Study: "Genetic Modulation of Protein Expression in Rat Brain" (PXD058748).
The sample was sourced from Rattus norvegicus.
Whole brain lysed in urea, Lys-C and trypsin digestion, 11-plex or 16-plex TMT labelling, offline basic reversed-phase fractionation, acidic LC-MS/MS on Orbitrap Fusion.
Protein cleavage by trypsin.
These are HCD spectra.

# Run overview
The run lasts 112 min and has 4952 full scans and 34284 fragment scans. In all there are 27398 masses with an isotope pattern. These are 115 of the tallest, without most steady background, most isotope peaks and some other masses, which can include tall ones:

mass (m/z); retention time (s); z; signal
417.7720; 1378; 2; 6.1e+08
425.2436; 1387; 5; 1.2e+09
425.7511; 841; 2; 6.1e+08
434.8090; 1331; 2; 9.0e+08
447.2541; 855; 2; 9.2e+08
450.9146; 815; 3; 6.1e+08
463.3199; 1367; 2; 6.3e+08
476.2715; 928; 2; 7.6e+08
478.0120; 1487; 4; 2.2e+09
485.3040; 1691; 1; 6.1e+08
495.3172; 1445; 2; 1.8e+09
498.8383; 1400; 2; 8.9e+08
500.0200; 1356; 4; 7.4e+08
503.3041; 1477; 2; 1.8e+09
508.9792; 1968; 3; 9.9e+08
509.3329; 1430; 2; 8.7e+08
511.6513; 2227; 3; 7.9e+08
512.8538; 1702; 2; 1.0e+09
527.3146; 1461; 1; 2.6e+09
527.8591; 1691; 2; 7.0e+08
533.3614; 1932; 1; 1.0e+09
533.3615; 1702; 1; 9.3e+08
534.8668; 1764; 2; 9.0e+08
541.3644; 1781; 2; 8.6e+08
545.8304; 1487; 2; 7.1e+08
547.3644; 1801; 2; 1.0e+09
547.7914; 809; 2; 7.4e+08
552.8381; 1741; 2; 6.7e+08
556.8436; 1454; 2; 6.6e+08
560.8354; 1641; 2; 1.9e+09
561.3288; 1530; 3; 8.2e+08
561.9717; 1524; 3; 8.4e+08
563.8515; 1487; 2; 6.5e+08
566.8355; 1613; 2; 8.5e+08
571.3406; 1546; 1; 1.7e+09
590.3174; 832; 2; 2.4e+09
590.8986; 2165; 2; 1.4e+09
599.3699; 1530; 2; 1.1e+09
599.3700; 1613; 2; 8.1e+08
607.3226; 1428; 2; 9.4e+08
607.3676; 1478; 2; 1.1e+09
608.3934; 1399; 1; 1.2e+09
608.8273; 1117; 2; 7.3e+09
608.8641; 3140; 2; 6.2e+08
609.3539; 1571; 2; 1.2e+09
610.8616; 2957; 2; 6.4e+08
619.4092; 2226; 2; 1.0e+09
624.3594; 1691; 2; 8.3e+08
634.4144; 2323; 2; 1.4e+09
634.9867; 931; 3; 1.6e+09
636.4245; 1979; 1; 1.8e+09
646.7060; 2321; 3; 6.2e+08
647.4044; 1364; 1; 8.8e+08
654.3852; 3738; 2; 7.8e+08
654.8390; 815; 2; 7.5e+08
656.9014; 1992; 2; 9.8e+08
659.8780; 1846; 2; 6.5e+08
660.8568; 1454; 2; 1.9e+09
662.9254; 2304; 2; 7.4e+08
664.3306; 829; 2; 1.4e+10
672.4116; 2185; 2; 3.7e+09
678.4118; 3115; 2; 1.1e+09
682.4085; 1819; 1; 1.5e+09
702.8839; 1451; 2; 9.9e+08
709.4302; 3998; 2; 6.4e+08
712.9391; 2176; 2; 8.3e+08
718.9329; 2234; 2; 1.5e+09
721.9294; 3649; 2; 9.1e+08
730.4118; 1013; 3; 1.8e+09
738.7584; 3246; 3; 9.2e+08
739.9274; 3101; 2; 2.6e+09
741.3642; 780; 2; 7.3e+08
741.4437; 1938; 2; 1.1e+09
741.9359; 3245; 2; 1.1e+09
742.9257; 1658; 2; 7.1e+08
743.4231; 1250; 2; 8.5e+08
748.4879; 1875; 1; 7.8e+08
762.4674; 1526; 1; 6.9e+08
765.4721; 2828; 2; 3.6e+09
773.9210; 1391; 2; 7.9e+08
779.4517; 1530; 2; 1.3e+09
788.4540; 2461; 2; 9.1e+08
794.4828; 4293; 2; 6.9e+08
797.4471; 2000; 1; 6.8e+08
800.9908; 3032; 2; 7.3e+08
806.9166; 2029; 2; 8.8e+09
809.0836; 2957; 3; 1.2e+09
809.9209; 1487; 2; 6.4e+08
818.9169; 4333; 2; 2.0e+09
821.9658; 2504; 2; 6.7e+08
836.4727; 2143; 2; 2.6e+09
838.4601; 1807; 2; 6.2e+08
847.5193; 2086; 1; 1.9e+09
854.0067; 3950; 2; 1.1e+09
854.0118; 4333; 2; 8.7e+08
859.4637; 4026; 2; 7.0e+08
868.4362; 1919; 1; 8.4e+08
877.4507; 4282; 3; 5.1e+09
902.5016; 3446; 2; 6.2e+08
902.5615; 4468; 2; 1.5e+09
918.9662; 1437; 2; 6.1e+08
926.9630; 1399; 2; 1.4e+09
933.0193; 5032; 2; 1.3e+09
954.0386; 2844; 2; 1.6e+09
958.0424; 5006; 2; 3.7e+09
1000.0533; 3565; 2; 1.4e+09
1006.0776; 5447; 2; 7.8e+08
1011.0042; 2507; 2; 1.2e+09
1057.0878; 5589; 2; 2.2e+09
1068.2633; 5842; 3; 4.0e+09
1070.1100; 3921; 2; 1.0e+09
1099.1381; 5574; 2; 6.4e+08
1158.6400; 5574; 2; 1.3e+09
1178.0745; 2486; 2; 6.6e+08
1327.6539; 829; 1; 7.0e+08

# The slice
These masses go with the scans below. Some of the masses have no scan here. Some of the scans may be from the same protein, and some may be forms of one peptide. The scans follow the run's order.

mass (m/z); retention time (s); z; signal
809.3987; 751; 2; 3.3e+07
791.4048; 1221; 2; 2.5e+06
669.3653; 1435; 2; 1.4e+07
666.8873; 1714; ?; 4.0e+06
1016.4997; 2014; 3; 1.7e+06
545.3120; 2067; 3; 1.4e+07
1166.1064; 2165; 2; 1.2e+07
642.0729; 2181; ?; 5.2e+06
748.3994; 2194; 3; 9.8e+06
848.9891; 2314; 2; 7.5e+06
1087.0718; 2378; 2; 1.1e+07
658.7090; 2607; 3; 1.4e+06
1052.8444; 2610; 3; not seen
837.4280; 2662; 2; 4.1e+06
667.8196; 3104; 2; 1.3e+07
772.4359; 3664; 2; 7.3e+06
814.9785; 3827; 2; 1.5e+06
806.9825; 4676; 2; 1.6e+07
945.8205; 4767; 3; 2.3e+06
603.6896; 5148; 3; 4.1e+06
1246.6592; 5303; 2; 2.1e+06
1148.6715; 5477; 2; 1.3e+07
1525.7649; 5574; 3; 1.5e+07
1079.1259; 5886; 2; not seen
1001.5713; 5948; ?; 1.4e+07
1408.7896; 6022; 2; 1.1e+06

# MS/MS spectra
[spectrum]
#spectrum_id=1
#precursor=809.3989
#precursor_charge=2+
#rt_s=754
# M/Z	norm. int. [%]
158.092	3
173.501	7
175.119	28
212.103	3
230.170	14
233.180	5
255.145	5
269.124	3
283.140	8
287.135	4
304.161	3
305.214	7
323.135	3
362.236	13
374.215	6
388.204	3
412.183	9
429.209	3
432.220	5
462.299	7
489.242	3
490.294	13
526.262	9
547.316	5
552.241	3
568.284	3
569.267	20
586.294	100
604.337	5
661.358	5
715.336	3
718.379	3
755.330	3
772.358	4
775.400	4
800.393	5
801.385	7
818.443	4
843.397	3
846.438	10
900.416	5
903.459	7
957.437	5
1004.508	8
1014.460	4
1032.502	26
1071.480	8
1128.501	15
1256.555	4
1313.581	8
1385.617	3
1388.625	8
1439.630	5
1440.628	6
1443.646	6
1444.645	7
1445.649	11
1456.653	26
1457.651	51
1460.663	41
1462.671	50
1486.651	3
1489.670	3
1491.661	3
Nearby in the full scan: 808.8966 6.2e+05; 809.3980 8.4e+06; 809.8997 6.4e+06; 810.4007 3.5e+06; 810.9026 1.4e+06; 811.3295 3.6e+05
Hits:
- (tmtpro)-GQGGGGGAGEPGGAER (very strong)
From: Adenylate cyclase type 1 (Adcy1, A0ABK0LB28)
Assigned peaks:
158.092	y1-NH3+
175.119	y1+
212.103	int PGG
283.140	int PGGA
287.135	y2-NH3+
304.161	y2+
305.214	intact tag
362.236	b1+
412.183	int PGGAE
432.220	y4+
462.299	a2+
489.242	y5+
490.294	b2+
547.316	b3+
568.284	y6-H2O+
569.267	y6-NH3+
586.294	y6+
604.337	b4+
661.358	b5+
715.336	y7+
718.379	b6+
755.330	y8-NH3+
772.358	y8+
775.400	b7+
800.393	precursor-H2O++
818.443	a8+
843.397	y9+
846.438	b8+
900.416	y10+
903.459	b9+
957.437	y11+
1004.508	a10+
1014.460	y12+
1032.502	b10+
1071.480	y13+
1128.501	y14+
1256.555	y15+

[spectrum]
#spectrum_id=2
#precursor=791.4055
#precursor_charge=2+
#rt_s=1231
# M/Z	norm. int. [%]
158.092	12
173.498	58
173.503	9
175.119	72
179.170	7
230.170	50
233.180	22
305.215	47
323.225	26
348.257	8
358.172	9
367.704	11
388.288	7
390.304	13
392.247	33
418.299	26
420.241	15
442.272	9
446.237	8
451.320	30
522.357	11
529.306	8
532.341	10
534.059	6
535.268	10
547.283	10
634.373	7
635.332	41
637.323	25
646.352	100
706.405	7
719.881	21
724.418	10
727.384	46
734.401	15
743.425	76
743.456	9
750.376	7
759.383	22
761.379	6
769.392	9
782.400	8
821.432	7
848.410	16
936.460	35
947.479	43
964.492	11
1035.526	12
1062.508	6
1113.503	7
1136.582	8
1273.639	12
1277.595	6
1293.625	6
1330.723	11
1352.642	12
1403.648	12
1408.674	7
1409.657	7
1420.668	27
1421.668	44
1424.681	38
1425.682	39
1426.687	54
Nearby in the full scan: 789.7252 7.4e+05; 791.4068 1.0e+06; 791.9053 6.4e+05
Hits:
- (tmtpro)-SQDVSDVTAAER (very strong)
From: Transcription initiation factor TFIID subunit 11 (Taf11, Q5U1X0)
Assigned peaks:
158.092	y1-NH3+
175.119	y1+
305.215	intact tag
358.172	y3-NH3+
392.247	b1+
446.237	y4+
547.283	y5+
635.332	b3+
646.352	y6+
706.405	a4+
734.401	b4+
761.379	y7+
782.400	precursor-H2O++
821.432	b5+
848.410	y8+
936.460	b6+
947.479	y9+
1035.526	b7+
1062.508	y10+
1136.582	b8+

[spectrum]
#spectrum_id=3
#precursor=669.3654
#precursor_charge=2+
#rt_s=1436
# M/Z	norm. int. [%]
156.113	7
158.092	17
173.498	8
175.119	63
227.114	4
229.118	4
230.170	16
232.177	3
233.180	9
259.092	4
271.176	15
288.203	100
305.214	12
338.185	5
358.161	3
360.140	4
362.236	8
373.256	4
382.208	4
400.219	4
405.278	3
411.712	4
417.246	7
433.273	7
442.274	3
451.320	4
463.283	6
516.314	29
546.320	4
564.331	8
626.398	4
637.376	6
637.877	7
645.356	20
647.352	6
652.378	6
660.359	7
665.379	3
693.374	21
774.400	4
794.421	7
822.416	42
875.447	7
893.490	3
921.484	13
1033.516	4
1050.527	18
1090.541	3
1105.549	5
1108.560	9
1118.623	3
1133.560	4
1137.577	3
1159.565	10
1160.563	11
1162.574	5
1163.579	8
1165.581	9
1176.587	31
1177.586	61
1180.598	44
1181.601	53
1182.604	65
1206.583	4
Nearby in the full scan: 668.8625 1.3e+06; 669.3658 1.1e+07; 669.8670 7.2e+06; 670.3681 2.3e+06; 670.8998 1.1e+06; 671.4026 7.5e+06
Hits:
- (tmtpro)-GTTEEVELR (very strong)
From: Ribosome quality control complex subunit NEMF (Nemf, A0A8I6A9M7)
Assigned peaks:
158.092	y1-NH3+
175.119	y1+
229.118	int EV
259.092	int EE
271.176	y2-NH3+
288.203	y2+
305.214	intact tag
358.161	int EEV
360.140	int TEE
362.236	b1+
400.219	y3-NH3+
417.246	y3+
463.283	b2+
516.314	y4+
546.320	b3-H2O+
564.331	b3+
645.356	y5+
660.359	precursor-H2O++
665.379	a4+
693.374	b4+
774.400	y6+
794.421	a5+
822.416	b5+
875.447	y7+
893.490	a6+
921.484	b6+
1050.527	b7+

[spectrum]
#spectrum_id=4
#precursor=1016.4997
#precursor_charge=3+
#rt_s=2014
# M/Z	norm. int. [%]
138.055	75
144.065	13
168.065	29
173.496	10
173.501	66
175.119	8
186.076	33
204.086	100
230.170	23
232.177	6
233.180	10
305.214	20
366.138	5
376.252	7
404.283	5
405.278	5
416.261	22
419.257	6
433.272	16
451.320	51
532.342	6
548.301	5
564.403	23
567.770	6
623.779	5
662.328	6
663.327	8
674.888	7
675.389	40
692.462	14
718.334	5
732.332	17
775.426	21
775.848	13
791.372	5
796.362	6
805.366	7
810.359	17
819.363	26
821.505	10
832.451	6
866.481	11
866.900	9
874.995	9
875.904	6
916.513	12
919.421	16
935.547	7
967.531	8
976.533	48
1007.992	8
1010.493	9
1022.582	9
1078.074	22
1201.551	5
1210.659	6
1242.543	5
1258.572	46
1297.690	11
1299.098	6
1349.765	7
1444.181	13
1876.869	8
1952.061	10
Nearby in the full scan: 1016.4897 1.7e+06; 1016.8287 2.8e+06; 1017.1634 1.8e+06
Hits:
- (tmtpro)-NEDRGEEEAESSISSTSNEQLK(tmtpro) (very strong)
From: Zinc finger MYND domain-containing protein 11 (Zmynd11, F7FKH2)
Assigned peaks:
305.214	intact tag
419.257	b1+
451.320	y1+
548.301	b2+
564.403	y2+
567.770	b7++
623.779	b8-NH3++
663.327	b3+
692.462	y3+
732.332	b10++
775.848	b11++
810.359	b12-H2O++
819.363	b12++
821.505	y4+
866.900	b13-H2O++
875.904	b13++
919.421	b14++
935.547	y5+
1010.493	precursor-H2O+++
1022.582	y6+
1210.659	y8+
1242.543	b20++
1297.690	y9+
1299.098	b21++

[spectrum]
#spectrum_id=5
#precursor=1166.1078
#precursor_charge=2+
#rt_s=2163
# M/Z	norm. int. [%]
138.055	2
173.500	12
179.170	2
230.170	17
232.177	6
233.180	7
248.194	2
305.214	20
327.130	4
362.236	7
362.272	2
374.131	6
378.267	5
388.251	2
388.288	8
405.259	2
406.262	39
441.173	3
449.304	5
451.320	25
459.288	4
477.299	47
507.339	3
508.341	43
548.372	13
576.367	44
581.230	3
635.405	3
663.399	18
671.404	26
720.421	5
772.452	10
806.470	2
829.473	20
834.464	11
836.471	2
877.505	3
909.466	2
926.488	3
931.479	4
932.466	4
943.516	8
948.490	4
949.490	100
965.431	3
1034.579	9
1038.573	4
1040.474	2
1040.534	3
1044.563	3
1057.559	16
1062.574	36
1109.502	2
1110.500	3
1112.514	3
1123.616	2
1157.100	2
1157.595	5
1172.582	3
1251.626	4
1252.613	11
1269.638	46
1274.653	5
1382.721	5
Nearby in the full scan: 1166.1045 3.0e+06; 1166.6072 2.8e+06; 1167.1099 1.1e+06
Hits:
- (tmtpro)-TAVSGNDIPDNNGTYGK(tmtpro) (very strong)
From: Protein kinase C delta type (Prkcd, P09215)
Assigned peaks:
305.214	intact tag
327.130	int PDN
374.131	int SGND
378.267	a1+
406.262	b1+
441.173	int PDNN
449.304	a2+
451.320	y1+
459.288	b2-H2O+
477.299	b2+
508.341	y2+
548.372	a3+
576.367	b3+
635.405	a4+
663.399	b4+
671.404	y3+
720.421	b5+
772.452	y4+
806.470	a6+
829.473	y5+
834.464	b6+
926.488	y6-NH3+
931.479	b7-H2O+
932.466	b7-NH3+
943.516	y6+
949.490	b7+
1034.579	a8+
1040.534	y7-NH3+
1044.563	b8-H2O+
1057.559	y7+
1062.574	b8+
1157.100	precursor-H2O++
1157.595	precursor-NH3++
1172.582	y8+
1251.626	y9-H2O+
1252.613	y9-NH3+
1269.638	y9+
1274.653	b10+
1382.721	y10+

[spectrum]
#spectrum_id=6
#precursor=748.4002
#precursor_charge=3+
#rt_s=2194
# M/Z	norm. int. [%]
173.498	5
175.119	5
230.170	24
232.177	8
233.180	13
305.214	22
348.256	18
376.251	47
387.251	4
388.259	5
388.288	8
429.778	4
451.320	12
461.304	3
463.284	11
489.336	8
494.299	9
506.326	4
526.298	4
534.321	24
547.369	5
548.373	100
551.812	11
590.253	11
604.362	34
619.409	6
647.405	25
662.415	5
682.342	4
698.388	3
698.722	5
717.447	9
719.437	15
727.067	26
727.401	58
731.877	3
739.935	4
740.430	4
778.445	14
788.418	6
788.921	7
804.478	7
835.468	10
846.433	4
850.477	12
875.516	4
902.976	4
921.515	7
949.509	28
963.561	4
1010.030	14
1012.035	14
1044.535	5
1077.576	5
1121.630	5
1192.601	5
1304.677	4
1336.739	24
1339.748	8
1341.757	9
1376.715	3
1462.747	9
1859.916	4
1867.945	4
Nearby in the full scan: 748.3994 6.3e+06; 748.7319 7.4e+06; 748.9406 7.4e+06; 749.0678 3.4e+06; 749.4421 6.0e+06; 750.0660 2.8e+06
Hits:
- (tmtpro)-ALDISASDDEM(ox)ARPK(tmtpro) (very strong)
From: Acylamino-acid-releasing enzyme (Apeh, P13676)
Assigned peaks:
305.214	intact tag
348.256	a1+
376.251	b1+
388.259	y4++
451.320	y1+
489.336	b2+
494.299	y6-CH4SO++
526.298	y6++
548.373	y2+
604.362	b3+
717.447	b4+
727.067	precursor-CH4SO+++
727.401	precursor-CH4SO+++ M+1
804.478	b5+
875.516	b6+
1077.576	b8+
1192.601	b9+
1304.677	y9-CH4SO+
1462.747	y11-CH4SO+
1867.945	y14+

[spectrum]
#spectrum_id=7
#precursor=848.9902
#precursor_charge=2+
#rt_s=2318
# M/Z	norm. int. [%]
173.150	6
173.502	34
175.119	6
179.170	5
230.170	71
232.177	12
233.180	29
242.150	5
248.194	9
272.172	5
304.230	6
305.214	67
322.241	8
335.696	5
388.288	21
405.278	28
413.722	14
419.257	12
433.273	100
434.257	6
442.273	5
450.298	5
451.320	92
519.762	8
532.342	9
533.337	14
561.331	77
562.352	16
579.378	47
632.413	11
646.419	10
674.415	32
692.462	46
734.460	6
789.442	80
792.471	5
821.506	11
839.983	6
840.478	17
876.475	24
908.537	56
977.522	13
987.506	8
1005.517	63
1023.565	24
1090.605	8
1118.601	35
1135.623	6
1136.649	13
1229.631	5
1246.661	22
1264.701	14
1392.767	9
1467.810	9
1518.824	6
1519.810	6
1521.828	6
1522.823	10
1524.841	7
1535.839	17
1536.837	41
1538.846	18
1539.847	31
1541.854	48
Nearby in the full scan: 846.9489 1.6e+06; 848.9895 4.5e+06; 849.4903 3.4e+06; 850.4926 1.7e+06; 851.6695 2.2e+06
Hits:
- (tmtpro)-QQLDSELQK(tmtpro) (very strong)
From: Voltage-dependent R-type calcium channel subunit alpha (Cacna1e, A0A8I5ZMA4)
Assigned peaks:
242.150	int QL
305.214	intact tag
405.278	a1+
433.273	b1+
451.320	y1+
533.337	a2+
561.331	b2+
562.352	y2-NH3+
579.378	y2+
646.419	a3+
674.415	b3+
692.462	y3+
789.442	b4+
821.506	y4+
839.983	precursor-H2O++
840.478	precursor-NH3++
876.475	b5+
908.537	y5+
977.522	a6+
987.506	b6-H2O+
1005.517	b6+
1023.565	y6+
1090.605	a7+
1118.601	b7+
1136.649	y7+
1229.631	b8-NH3+
1246.661	b8+
1264.701	y8+

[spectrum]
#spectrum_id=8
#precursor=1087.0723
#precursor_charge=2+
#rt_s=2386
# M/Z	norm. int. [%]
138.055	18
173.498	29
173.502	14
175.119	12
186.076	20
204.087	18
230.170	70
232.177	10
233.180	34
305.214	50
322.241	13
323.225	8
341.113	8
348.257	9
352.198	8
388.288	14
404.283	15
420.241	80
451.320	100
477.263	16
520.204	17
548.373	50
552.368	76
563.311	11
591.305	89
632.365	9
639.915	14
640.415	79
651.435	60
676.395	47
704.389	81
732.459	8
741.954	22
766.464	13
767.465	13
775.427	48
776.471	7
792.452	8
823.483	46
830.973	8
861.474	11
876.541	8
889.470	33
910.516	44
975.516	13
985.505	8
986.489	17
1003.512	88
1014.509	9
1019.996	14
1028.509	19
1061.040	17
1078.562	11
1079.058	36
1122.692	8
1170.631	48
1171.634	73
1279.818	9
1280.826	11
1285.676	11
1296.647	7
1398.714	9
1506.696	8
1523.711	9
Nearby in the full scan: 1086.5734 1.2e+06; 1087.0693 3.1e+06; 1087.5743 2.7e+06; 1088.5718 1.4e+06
Hits:
- (tmtpro)-DGNLANNPYSGDVTK(tmtpro) (very strong)
From: Ubiquitin-associated protein 2 (Ubap2, A0A0G2JYI7)
Assigned peaks:
305.214	intact tag
420.241	b1+
451.320	y1+
477.263	b2+
520.204	int PYSGD
552.368	y2+
563.311	a3+
591.305	b3+
651.435	y3+
676.395	a4+
704.389	b4+
766.464	y4+
775.427	b5+
823.483	y5+
861.474	a6+
889.470	b6+
910.516	y6+
975.516	a7+
985.505	b7-H2O+
986.489	b7-NH3+
1003.512	b7+
1078.562	precursor-NH3++
1170.631	y8+
1398.714	y10+

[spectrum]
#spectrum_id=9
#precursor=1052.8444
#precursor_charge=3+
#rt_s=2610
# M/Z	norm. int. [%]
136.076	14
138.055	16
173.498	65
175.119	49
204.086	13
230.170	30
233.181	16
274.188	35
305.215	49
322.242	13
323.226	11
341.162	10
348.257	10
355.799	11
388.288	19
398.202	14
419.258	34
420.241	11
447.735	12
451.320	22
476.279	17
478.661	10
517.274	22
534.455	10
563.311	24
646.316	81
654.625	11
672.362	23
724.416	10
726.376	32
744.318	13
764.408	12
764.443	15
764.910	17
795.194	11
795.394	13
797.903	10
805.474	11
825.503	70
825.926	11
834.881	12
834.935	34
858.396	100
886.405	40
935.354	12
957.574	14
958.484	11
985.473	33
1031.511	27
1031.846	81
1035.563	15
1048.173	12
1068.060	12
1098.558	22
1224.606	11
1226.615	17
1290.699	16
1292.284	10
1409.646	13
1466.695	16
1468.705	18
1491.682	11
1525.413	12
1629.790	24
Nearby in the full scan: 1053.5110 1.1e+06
Hits:
- (tmtpro)-NGSYC(cam)VLQM(ox)DQSYK(tmtpro)PDENEVR (very strong)
From: Bifunctional purine biosynthesis protein ATIC (Atic, O35567)
Assigned peaks:
136.076	imm(Y)
175.119	y1+
274.188	y2+
305.215	intact tag
419.258	b1+
476.279	b2+
517.274	y4+
563.311	b3+
646.316	y5+
726.376	b4+
744.318	y6-NH3+
825.926	y11-H2O++
834.935	y11++
858.396	y7+
886.405	b5+
985.473	b6+
1031.511	precursor-CH4SO+++
1031.846	precursor-CH4SO+++ M+1
1098.558	b7+
1226.615	b8+
1290.699	y8+

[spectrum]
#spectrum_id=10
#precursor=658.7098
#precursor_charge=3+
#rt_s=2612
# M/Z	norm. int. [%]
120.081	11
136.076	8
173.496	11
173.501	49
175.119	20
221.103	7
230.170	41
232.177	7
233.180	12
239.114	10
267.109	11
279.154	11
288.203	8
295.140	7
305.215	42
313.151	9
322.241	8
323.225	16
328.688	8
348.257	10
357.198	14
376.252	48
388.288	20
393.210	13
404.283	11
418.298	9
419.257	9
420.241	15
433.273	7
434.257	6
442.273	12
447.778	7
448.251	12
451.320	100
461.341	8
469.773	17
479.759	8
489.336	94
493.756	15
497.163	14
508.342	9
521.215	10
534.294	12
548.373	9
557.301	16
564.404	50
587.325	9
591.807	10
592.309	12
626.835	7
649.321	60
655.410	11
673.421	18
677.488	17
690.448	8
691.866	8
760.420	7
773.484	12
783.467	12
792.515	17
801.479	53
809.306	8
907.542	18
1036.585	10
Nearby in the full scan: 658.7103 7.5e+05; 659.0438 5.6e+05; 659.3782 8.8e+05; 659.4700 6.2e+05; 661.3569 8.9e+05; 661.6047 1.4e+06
Hits:
- (tmtpro)-ALPSQHEDDILK(tmtpro) (very strong)
From: Cytochrome P450 4F4 (Cyp4f4, P51869)
Assigned peaks:
239.114	int HE-CO
267.109	int HE
295.140	int PSQ-H2O
305.215	intact tag
313.151	int PSQ
348.257	a1+
376.252	b1+
451.320	y1+
461.341	a2+
469.773	b6++
489.336	b2+
497.163	int HEDD
534.294	b7++
564.404	y2+
587.325	y7++
591.807	b8++
592.309	b8++ M+1
649.321	b9++
655.410	b4-H2O+
673.421	b4+
677.488	y3+
773.484	a5+
783.467	b5-H2O+
792.515	y4+
801.479	b5+
907.542	y5+
1036.585	y6+

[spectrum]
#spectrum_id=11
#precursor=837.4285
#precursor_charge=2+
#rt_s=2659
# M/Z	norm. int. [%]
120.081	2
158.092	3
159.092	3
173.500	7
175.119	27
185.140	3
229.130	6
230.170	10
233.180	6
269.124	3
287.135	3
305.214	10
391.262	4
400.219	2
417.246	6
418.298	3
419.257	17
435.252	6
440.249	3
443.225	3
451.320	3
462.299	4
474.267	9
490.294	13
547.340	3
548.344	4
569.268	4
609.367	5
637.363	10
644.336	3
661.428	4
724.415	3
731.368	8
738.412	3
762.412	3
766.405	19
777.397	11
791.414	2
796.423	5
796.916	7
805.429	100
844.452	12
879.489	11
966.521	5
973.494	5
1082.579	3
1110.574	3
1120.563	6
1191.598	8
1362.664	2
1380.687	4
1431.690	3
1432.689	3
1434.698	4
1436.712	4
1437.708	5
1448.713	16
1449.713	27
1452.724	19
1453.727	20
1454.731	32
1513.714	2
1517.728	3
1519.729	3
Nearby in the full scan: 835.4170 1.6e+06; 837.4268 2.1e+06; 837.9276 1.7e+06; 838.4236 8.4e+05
Hits:
- (tmtpro)-NAFEISGSM(ox)IER (very strong)
From: Rho guanine nucleotide exchange factor 7 (Arhgef7, A0A8I6AP31)
Assigned peaks:
120.081	imm(F)
158.092	y1-NH3+
175.119	y1+
287.135	y2-NH3+
305.214	intact tag
391.262	a1+
400.219	y3-NH3+
417.246	y3+
419.257	b1+
462.299	a2+
490.294	b2+
609.367	a3+
637.363	b3+
644.336	y6-CH4SO+
731.368	y7-CH4SO+
738.412	a4+
766.405	b4+
805.429	precursor-CH4SO++
844.452	y8-CH4SO+
879.489	b5+
966.521	b6+
973.494	y9-CH4SO+
1082.579	a8+
1110.574	b8+
1120.563	y10-CH4SO+
1191.598	y11-CH4SO+

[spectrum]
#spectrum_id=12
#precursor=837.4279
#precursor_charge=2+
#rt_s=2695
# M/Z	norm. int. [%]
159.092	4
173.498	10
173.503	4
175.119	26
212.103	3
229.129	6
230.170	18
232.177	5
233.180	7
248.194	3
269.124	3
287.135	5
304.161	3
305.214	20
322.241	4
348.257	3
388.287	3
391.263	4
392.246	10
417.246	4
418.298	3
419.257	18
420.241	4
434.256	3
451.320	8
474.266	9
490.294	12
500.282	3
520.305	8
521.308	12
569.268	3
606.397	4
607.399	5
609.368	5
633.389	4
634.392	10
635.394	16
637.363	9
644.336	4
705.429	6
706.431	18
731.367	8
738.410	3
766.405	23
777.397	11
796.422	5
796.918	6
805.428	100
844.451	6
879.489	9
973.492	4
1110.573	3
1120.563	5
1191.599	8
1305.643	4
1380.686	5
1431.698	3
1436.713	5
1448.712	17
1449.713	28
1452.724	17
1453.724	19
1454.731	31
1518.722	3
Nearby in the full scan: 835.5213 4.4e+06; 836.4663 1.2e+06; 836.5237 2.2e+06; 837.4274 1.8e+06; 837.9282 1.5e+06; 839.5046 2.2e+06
Same precursor as scan 11. Recurring here: scan 11's b1+, b2+, b3+, b4+, b5+, b8+, y1+ and y3+.
Hits:
- (tmtpro)-NAFEISGSM(ox)IER (very strong)
From: Rho guanine nucleotide exchange factor 7 (Arhgef7, A0A8I6AP31)
Assigned peaks:
175.119	y1+
287.135	y2-NH3+
304.161	y2+
305.214	intact tag
391.263	a1+
417.246	y3+
419.257	b1+
490.294	b2+
500.282	y4-CH4SO+
609.368	a3+
637.363	b3+
644.336	y6-CH4SO+
731.367	y7-CH4SO+
738.410	a4+
766.405	b4+
805.428	precursor-CH4SO++
844.451	y8-CH4SO+
879.489	b5+
973.492	y9-CH4SO+
1110.573	b8+
1120.563	y10-CH4SO+
1191.599	y11-CH4SO+

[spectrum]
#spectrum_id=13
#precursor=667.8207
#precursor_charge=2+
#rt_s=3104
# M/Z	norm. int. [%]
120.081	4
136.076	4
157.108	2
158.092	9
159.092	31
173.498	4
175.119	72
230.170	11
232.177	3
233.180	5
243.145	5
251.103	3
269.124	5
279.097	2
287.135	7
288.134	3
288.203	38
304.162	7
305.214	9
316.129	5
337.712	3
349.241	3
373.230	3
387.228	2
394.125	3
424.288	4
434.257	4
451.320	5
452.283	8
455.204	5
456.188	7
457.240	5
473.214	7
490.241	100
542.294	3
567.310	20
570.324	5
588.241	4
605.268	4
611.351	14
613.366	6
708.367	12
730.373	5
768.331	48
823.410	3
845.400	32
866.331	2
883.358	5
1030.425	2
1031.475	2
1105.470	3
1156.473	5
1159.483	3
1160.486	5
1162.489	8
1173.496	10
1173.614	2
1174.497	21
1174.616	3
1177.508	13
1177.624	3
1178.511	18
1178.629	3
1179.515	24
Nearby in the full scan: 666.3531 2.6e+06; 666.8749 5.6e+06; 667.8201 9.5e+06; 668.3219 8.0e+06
Hits:
- (tmtpro)-FDYDWER (very strong)
From: ubiquitinyl hydrolase 1 (Usp9x, A0A0G2K2C7)
Assigned peaks:
120.081	imm(F)
136.076	imm(Y)
157.108	y1-H2O+
158.092	y1-NH3+
159.092	imm(W)
175.119	y1+
251.103	int DY-CO
279.097	int DY
287.135	y2-NH3+
288.134	int WE-CO
304.162	y2+
305.214	intact tag
316.129	int WE
394.125	int DYD
424.288	a1+
452.283	b1+
473.214	y3-NH3+
490.241	y3+
567.310	b2+
588.241	y4-NH3+
605.268	y4+
730.373	b3+
768.331	y5+
845.400	b4+
866.331	y6-NH3+
883.358	y6+
1031.475	b5+

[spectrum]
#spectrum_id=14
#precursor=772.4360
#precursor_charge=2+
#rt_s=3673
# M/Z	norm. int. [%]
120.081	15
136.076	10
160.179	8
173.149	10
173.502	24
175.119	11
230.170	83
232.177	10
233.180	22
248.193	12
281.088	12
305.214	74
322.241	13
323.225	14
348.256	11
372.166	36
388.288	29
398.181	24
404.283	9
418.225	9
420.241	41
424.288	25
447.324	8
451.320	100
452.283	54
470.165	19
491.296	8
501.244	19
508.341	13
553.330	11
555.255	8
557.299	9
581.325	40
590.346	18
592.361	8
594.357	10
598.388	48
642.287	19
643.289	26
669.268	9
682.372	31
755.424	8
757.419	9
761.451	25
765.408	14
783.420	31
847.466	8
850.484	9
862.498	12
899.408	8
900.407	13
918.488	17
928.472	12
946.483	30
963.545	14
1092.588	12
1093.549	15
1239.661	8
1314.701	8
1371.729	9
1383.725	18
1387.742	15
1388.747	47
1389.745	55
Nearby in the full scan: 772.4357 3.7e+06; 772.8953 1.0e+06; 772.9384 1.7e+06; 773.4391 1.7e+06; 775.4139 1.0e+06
Hits:
- (tmtpro)-FETTYFK(tmtpro) (very strong)
From: Propionate--CoA ligase (Acss2, A0A8I6GJ11)
Assigned peaks:
120.081	imm(F)
136.076	imm(Y)
305.214	intact tag
424.288	a1+
451.320	y1+
452.283	b1+
553.330	a2+
581.325	b2+
598.388	y2+
682.372	b3+
755.424	a4+
761.451	y3+
765.408	b4-H2O+
783.420	b4+
862.498	y4+
918.488	a5+
928.472	b5-H2O+
946.483	b5+
963.545	y5+
1092.588	y6+
1093.549	b6+

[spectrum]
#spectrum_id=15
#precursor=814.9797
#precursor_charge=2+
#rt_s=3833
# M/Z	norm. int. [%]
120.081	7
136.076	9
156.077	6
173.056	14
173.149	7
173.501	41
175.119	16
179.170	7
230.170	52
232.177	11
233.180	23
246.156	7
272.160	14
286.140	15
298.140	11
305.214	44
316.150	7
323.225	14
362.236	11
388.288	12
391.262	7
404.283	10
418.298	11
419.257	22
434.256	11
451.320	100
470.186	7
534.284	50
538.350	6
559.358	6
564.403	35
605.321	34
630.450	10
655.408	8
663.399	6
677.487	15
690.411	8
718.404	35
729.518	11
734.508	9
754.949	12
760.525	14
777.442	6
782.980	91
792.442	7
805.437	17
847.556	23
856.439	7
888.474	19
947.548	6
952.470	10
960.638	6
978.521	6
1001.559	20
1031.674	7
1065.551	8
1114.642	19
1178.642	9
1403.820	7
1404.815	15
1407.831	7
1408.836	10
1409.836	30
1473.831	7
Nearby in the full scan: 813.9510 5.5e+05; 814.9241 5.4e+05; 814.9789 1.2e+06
Hits:
- (tmtpro)-NDALSM(ox)IIK(tmtpro) (weak)
- (tmtpro)-NDAISM(ox)IIK(tmtpro) (weak)
Mass alone cannot separate the I and L versions.
From: ubiquitinyl hydrolase 1 (Usp9x, A0A0G2K2C7)
Assigned peaks for the leading candidate:
272.160	int ALS
305.214	intact tag
391.262	a1+
419.257	b1+
451.320	y1+
534.284	b2+
564.403	y2+
605.321	b3+
677.487	y3+
690.411	a4+
718.404	b4+
760.525	y4-CH4SO+
777.442	a5+
782.980	precursor-CH4SO++
805.437	b5+
847.556	y5-CH4SO+
888.474	b6-CH4SO+
952.470	b6+
960.638	y6-CH4SO+
1001.559	b7-CH4SO+
1031.674	y7-CH4SO+
1065.551	b7+
1114.642	b8-CH4SO+
1178.642	b8+

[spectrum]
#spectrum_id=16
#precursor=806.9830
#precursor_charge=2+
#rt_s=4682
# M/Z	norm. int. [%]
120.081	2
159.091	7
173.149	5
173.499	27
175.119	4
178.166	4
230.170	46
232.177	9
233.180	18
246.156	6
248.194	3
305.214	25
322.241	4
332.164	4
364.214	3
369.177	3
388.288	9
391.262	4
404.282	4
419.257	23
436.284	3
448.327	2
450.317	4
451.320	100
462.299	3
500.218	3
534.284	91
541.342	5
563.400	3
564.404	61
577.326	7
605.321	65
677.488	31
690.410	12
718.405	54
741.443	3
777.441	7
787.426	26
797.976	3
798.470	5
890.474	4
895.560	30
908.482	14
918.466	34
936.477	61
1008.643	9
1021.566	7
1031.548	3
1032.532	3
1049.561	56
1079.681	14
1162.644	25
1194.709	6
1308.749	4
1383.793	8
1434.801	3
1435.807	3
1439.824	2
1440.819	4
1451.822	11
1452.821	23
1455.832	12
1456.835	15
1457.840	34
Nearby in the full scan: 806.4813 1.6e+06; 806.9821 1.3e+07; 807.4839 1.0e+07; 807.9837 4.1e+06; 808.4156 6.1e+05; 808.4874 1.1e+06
Hits:
- (tmtpro)-NDALSMIIK(tmtpro) (weak)
- (tmtpro)-NDAISMIIK(tmtpro) (weak)
Mass alone cannot separate the I and L versions.
From: ubiquitinyl hydrolase 1 (Usp9x, A0A0G2K2C7)
Assigned peaks for the leading candidate:
305.214	intact tag
332.164	int LSM
391.262	a1+
419.257	b1+
451.320	y1+
534.284	b2+
564.404	y2+
577.326	a3+
605.321	b3+
677.488	y3+
690.410	a4+
718.405	b4+
787.426	b5-H2O+
797.976	precursor-H2O++
798.470	precursor-NH3++
895.560	y5+
908.482	a6+
918.466	b6-H2O+
936.477	b6+
1008.643	y6+
1021.566	a7+
1031.548	b7-H2O+
1032.532	b7-NH3+
1049.561	b7+
1079.681	y7+
1162.644	b8+
1194.709	y8+

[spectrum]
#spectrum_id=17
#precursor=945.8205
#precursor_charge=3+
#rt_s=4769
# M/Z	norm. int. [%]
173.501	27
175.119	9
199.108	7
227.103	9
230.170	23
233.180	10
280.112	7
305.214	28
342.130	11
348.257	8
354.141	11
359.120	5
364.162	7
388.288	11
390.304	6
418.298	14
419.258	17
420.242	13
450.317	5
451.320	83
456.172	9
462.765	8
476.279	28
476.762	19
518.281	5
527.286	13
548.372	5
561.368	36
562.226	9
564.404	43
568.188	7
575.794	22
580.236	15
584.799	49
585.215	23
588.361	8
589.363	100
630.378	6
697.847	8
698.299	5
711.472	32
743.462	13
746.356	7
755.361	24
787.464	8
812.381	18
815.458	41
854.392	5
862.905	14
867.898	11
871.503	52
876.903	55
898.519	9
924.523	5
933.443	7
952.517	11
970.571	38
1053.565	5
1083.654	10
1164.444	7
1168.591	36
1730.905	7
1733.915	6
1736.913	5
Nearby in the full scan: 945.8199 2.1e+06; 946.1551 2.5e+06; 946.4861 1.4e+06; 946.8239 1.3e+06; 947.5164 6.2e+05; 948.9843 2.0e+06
Hits:
- (tmtpro)-NGLPEHTDPEDNEIVC(cam)FLK(tmtpro) (very strong)
From: GTPase activating protein and VPS9 domains 1 (Gapvd1, A0A8I5Y674)
Assigned peaks:
199.108	int PE-CO
227.103	int PE
305.214	intact tag
342.130	int DPE
354.141	int HTD
359.120	int EDN
364.162	int PEH
419.258	b1+
451.320	y1+
456.172	int PEDN
476.279	b2+
476.762	b6++
518.281	b7-H2O++
527.286	b7++
561.368	a3+
564.404	y2+
575.794	b8-H2O++
580.236	int PEHTD
584.799	b8++
585.215	int PEDNE
589.363	b3+
697.847	b10++
698.299	int PEDNEI
711.472	y3+
746.356	b11-H2O++
755.361	b11++
787.464	a5+
812.381	b12++
815.458	b5+
867.898	b13-H2O++
871.503	y4+
876.903	b13++
924.523	a6+
933.443	b14++
952.517	b6+
970.571	y5+
1053.565	b7+
1083.654	y6+
1168.591	b8+

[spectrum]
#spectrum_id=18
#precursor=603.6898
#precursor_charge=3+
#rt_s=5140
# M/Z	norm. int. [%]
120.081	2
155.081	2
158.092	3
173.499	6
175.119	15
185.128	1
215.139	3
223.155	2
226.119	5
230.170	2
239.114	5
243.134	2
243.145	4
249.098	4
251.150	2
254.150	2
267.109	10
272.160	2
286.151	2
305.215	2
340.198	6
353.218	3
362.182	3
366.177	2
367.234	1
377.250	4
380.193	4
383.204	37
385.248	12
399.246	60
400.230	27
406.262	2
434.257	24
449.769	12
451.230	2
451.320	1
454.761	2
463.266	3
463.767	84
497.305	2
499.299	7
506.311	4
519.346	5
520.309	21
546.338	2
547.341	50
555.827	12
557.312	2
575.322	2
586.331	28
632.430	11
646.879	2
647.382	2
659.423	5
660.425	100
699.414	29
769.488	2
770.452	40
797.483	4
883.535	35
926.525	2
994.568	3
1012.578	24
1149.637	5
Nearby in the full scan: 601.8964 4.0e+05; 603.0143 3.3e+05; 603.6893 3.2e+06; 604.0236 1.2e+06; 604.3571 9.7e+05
Hits:
- (tmtpro)-ELLHELALSVPGAR (very strong)
From: V-set and transmembrane domain-containing protein 2B (Vstm2b, D4A3Q0)
Assigned peaks:
155.081	int PG
158.092	y1-NH3+
175.119	y1+
185.128	int LA
215.139	int EL-CO
223.155	int LH-CO
226.119	int PGA
239.114	int HE-CO
243.134	int EL
249.098	int HE-H2O
251.150	int LH
254.150	int VPG
267.109	int HE
272.160	int ALS
286.151	y3-NH3+
305.215	intact tag
362.182	int LHE-H2O
380.193	int LHE
383.204	y4-NH3+
399.246	b4++
400.230	y4+
406.262	a1+
434.257	b1+
451.230	int HELA
454.761	b5-H2O++
463.767	b5++
499.299	y5+
519.346	a2+
520.309	b6++
547.341	b2+
555.827	b7++
575.322	y11++
586.331	y6+
632.430	a3+
646.879	b9-H2O++
647.382	b9-H2O++ M+1
660.425	b3+
699.414	y7+
769.488	a4+
770.452	y8+
797.483	b4+
883.535	y9+
926.525	b5+
994.568	y10-H2O+
1012.578	y10+
1149.637	y11+

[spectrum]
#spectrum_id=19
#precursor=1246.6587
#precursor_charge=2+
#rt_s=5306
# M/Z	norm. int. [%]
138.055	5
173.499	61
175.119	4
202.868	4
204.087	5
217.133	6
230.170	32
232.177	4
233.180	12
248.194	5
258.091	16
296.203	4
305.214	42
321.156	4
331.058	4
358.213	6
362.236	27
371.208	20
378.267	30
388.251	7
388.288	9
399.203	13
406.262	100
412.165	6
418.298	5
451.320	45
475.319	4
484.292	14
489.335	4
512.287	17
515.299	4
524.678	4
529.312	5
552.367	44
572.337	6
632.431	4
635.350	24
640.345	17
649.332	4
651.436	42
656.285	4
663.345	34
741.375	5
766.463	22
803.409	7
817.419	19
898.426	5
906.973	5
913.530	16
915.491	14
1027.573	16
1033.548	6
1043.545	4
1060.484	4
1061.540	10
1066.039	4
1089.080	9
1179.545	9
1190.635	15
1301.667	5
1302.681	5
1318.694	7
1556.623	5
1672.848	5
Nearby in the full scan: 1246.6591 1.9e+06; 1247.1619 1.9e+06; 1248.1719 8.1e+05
Hits:
- (tmtpro)-TPC(cam)PGPFLQYNFDVTK(tmtpro) (very strong)
From: Propionate--CoA ligase (Acss2, A0A8I6GJ11)
Assigned peaks:
258.091	int PC(cam)
305.214	intact tag
358.213	int PFL
378.267	a1+
399.203	int PGPF
406.262	b1+
412.165	int PC(cam)PG
451.320	y1+
475.319	a2+
512.287	int PGPFL
552.367	y2+
635.350	a3+
640.345	int PGPFLQ
649.332	int PFLQY
651.436	y3+
656.285	int PC(cam)PGPF
663.345	b3+
766.463	y4+
817.419	b5+
906.973	y13-NH3++
913.530	y5+
915.491	y13++
1027.573	y6+
1033.548	a7+
1061.540	b7+
1190.635	y7+
1301.667	y8-NH3+
1302.681	b9+
1318.694	y8+

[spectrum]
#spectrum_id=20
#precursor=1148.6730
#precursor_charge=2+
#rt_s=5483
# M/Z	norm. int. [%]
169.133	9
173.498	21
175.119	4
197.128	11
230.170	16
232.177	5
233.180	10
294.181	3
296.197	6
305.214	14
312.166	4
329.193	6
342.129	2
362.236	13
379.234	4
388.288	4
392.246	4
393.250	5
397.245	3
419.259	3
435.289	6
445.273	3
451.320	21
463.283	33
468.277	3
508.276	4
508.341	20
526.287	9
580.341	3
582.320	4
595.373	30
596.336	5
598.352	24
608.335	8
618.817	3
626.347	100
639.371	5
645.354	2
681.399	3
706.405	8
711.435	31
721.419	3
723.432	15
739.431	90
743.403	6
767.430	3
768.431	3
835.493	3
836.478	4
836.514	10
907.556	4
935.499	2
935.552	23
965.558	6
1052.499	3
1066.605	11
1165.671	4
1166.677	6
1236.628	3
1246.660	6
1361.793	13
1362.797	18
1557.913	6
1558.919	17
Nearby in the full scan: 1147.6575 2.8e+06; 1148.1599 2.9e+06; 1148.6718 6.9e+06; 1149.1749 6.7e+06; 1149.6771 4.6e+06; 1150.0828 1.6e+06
Hits:
- (tmtpro)-GTYIPVPVVTELQSGK(tmtpro) (very strong)
From: Coagulation factor XIII A chain (F13a1, O08619)
Assigned peaks:
169.133	int PV-CO
197.128	int PV
294.181	int PVP
296.197	int VPV
305.214	intact tag
362.236	b1+
393.250	int PVPV
397.245	int PVVT
435.289	a2+
445.273	b2-H2O+
451.320	y1+
463.283	b2+
508.341	y2+
526.287	int PVVTE
595.373	y3+
598.352	a3+
608.335	b3-H2O+
626.347	b3+
639.371	int PVVTEL
681.399	y10++
706.405	y4-NH3+
711.435	a4+
721.419	b4-H2O+
723.432	y4+
739.431	b4+
836.478	b5+
836.514	y5+
907.556	a6+
935.552	b6+
965.558	y6+
1066.605	y7+
1165.671	y8+
1361.793	y10+
1362.797	y10+ M+1
1557.913	y12+

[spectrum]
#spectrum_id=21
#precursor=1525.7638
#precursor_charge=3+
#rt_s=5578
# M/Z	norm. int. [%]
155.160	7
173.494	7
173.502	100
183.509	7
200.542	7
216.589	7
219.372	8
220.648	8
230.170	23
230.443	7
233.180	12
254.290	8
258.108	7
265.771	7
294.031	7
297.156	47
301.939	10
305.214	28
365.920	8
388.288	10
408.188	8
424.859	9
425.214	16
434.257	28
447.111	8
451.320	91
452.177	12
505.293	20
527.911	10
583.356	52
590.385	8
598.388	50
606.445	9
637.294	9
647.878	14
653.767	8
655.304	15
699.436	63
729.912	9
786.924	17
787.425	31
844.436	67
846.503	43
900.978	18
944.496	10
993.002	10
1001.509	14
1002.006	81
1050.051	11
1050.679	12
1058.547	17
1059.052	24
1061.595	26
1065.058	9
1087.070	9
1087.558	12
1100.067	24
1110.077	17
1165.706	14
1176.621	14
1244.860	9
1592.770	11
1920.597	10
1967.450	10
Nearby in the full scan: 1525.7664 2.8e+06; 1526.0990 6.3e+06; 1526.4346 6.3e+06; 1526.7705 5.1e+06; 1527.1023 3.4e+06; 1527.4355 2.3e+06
Hits:
- (tmtpro)-EALK(tmtpro)DEYDDLSDLTPAQQETLNDWDSQFTFK(tmtpro) (very strong)
From: Membrane-associated progesterone receptor component 1 (Pgrmc1, P70580)
Assigned peaks:
258.108	int QE
297.156	int PAQ
305.214	intact tag
425.214	int PAQQ
434.257	b1+
451.320	y1+
505.293	b2+
583.356	b5++
590.385	a3+
598.388	y2+
647.878	b6++
655.304	int PAQQET
699.436	y3+
786.924	b8++
787.425	b8++ M+1
844.436	b9++
846.503	y4+
900.978	b10++
944.496	b11++
993.002	b12-H2O++
1002.006	b12++
1050.679	b4+
1058.547	b13++
1059.052	b13++ M+1
1061.595	y6+
1100.067	b14-H2O++
1165.706	b5+
1176.621	y7+

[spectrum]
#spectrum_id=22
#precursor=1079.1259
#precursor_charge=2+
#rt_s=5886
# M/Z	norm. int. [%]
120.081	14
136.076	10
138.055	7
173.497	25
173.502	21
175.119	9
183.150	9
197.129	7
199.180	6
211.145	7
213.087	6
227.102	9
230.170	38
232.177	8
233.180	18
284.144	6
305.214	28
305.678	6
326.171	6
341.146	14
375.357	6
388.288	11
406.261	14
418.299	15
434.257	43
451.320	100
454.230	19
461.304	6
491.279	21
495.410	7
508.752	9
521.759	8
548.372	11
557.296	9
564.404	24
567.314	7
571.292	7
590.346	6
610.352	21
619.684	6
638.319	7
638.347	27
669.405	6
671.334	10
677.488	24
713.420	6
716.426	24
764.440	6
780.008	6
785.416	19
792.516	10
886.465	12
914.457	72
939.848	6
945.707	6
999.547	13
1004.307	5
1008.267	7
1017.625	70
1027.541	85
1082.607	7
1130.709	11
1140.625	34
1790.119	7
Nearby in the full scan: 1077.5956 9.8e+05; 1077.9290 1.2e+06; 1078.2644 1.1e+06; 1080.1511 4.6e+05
Hits:
- (tmtpro)-EGFFELIPQDLIK(tmtpro) (very strong)
From: E3 ubiquitin-protein ligase NEDD4 (Nedd4, Q62940)
Assigned peaks:
120.081	imm(F)
183.150	int IP-CO
211.145	int IP
305.214	intact tag
341.146	int PQD
406.261	a1+
434.257	b1+
451.320	y1+
454.230	int IPQD
491.279	b2+
564.404	y2+
567.314	int PQDLI
610.352	a3+
638.347	b3+
677.488	y3+
785.416	b4+
792.516	y4+
886.465	a5+
914.457	b5+
999.547	a6+
1017.625	y6+
1027.541	b6+
1130.709	y7+
1140.625	b7+

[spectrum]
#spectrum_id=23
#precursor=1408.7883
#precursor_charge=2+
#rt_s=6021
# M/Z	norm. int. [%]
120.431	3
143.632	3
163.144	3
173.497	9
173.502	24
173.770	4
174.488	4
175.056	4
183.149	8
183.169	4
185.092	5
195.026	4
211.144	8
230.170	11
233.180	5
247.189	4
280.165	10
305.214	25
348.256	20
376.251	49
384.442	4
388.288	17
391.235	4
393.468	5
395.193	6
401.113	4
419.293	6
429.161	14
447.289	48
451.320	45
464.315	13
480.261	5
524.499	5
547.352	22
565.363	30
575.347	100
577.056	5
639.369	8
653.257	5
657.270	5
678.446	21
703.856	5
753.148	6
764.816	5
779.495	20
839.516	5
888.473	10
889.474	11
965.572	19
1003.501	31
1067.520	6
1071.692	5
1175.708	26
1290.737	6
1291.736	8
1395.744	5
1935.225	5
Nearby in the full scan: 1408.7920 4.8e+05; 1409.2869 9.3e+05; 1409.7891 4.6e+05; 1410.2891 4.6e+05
Hits:
- (tmtpro)-AAQPTDDPLSLLDPLWTLNK(tmtpro) (very strong)
From: Tyrosine-protein phosphatase non-receptor type 23 (Ptpn23, F1M951)
Assigned peaks:
183.149	int PL-CO
211.144	int PL
305.214	intact tag
348.256	a1+
376.251	b1+
419.293	a2+
429.161	int PTDD
447.289	b2+
451.320	y1+
547.352	a3+
565.363	y2+
575.347	b3+
639.369	int PLSLLD
678.446	y3+
779.495	y4+
888.473	b6+
965.572	y5+
1003.501	b7+
1175.708	y7+
1290.737	y8+
1291.736	y8+ M+1
1395.744	b11-H2O+

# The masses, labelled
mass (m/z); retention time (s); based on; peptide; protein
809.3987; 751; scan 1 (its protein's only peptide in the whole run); (tmtpro)-GQGGGGGAGEPGGAER; Adcy1 (rests on one peptide)
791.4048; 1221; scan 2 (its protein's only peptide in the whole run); (tmtpro)-SQDVSDVTAAER; Taf11 (rests on one peptide)
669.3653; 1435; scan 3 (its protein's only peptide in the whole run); (tmtpro)-GTTEEVELR; Nemf (rests on one peptide)
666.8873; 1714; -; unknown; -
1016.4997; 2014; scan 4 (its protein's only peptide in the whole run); (tmtpro)-NEDRGEEEAESSISSTSNEQLK(tmtpro); Zmynd11 (rests on one peptide)
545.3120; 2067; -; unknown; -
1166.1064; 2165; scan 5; (tmtpro)-TAVSGNDIPDNNGTYGK(tmtpro); Prkcd
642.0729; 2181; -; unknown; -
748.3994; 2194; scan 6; (tmtpro)-ALDISASDDEM(ox)ARPK(tmtpro); Apeh
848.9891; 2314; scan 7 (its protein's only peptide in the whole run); (tmtpro)-QQLDSELQK(tmtpro); Cacna1e (rests on one peptide)
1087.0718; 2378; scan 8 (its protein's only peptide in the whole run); (tmtpro)-DGNLANNPYSGDVTK(tmtpro); Ubap2 (rests on one peptide)
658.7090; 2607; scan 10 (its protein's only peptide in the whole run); (tmtpro)-ALPSQHEDDILK(tmtpro); Cyp4f4 (rests on one peptide)
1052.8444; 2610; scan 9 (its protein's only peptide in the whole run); (tmtpro)-NGSYC(cam)VLQM(ox)DQSYK(tmtpro)PDENEVR; Atic (rests on one peptide)
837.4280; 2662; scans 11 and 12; (tmtpro)-NAFEISGSM(ox)IER; Arhgef7
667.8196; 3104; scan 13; (tmtpro)-FDYDWER; Usp9x
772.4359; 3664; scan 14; (tmtpro)-FETTYFK(tmtpro); Acss2
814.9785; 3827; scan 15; (tmtpro)-NDALSM(ox)IIK(tmtpro) (I or L uncertain); Usp9x
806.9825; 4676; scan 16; (tmtpro)-NDALSMIIK(tmtpro) (I or L uncertain); Usp9x
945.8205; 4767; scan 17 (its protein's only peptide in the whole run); (tmtpro)-NGLPEHTDPEDNEIVC(cam)FLK(tmtpro); Gapvd1 (rests on one peptide)
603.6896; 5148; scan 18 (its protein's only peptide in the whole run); (tmtpro)-ELLHELALSVPGAR; Vstm2b (rests on one peptide)
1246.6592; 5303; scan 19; (tmtpro)-TPC(cam)PGPFLQYNFDVTK(tmtpro); Acss2
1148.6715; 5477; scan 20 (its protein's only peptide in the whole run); (tmtpro)-GTYIPVPVVTELQSGK(tmtpro); F13a1 (rests on one peptide)
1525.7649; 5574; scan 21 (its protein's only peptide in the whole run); (tmtpro)-EALK(tmtpro)DEYDDLSDLTPAQQETLNDWDSQFTFK(tmtpro); Pgrmc1 (rests on one peptide)
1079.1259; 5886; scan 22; (tmtpro)-EGFFELIPQDLIK(tmtpro); Nedd4
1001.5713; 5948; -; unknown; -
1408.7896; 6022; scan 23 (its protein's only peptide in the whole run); (tmtpro)-AAQPTDDPLSLLDPLWTLNK(tmtpro); Ptpn23 (rests on one peptide)

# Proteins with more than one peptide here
- Scans 13, 15 and 16: 2 peptides of ubiquitinyl hydrolase 1 (Usp9x, A0A0G2K2C7). These scans cover residues 304-312 and 1805-1811 of its 2559 residues.
- Scans 14 and 19: 2 peptides of Propionate--CoA ligase (Acss2, A0A8I6GJ11). These scans cover residues 87-102 and 563-569 of its 728 residues.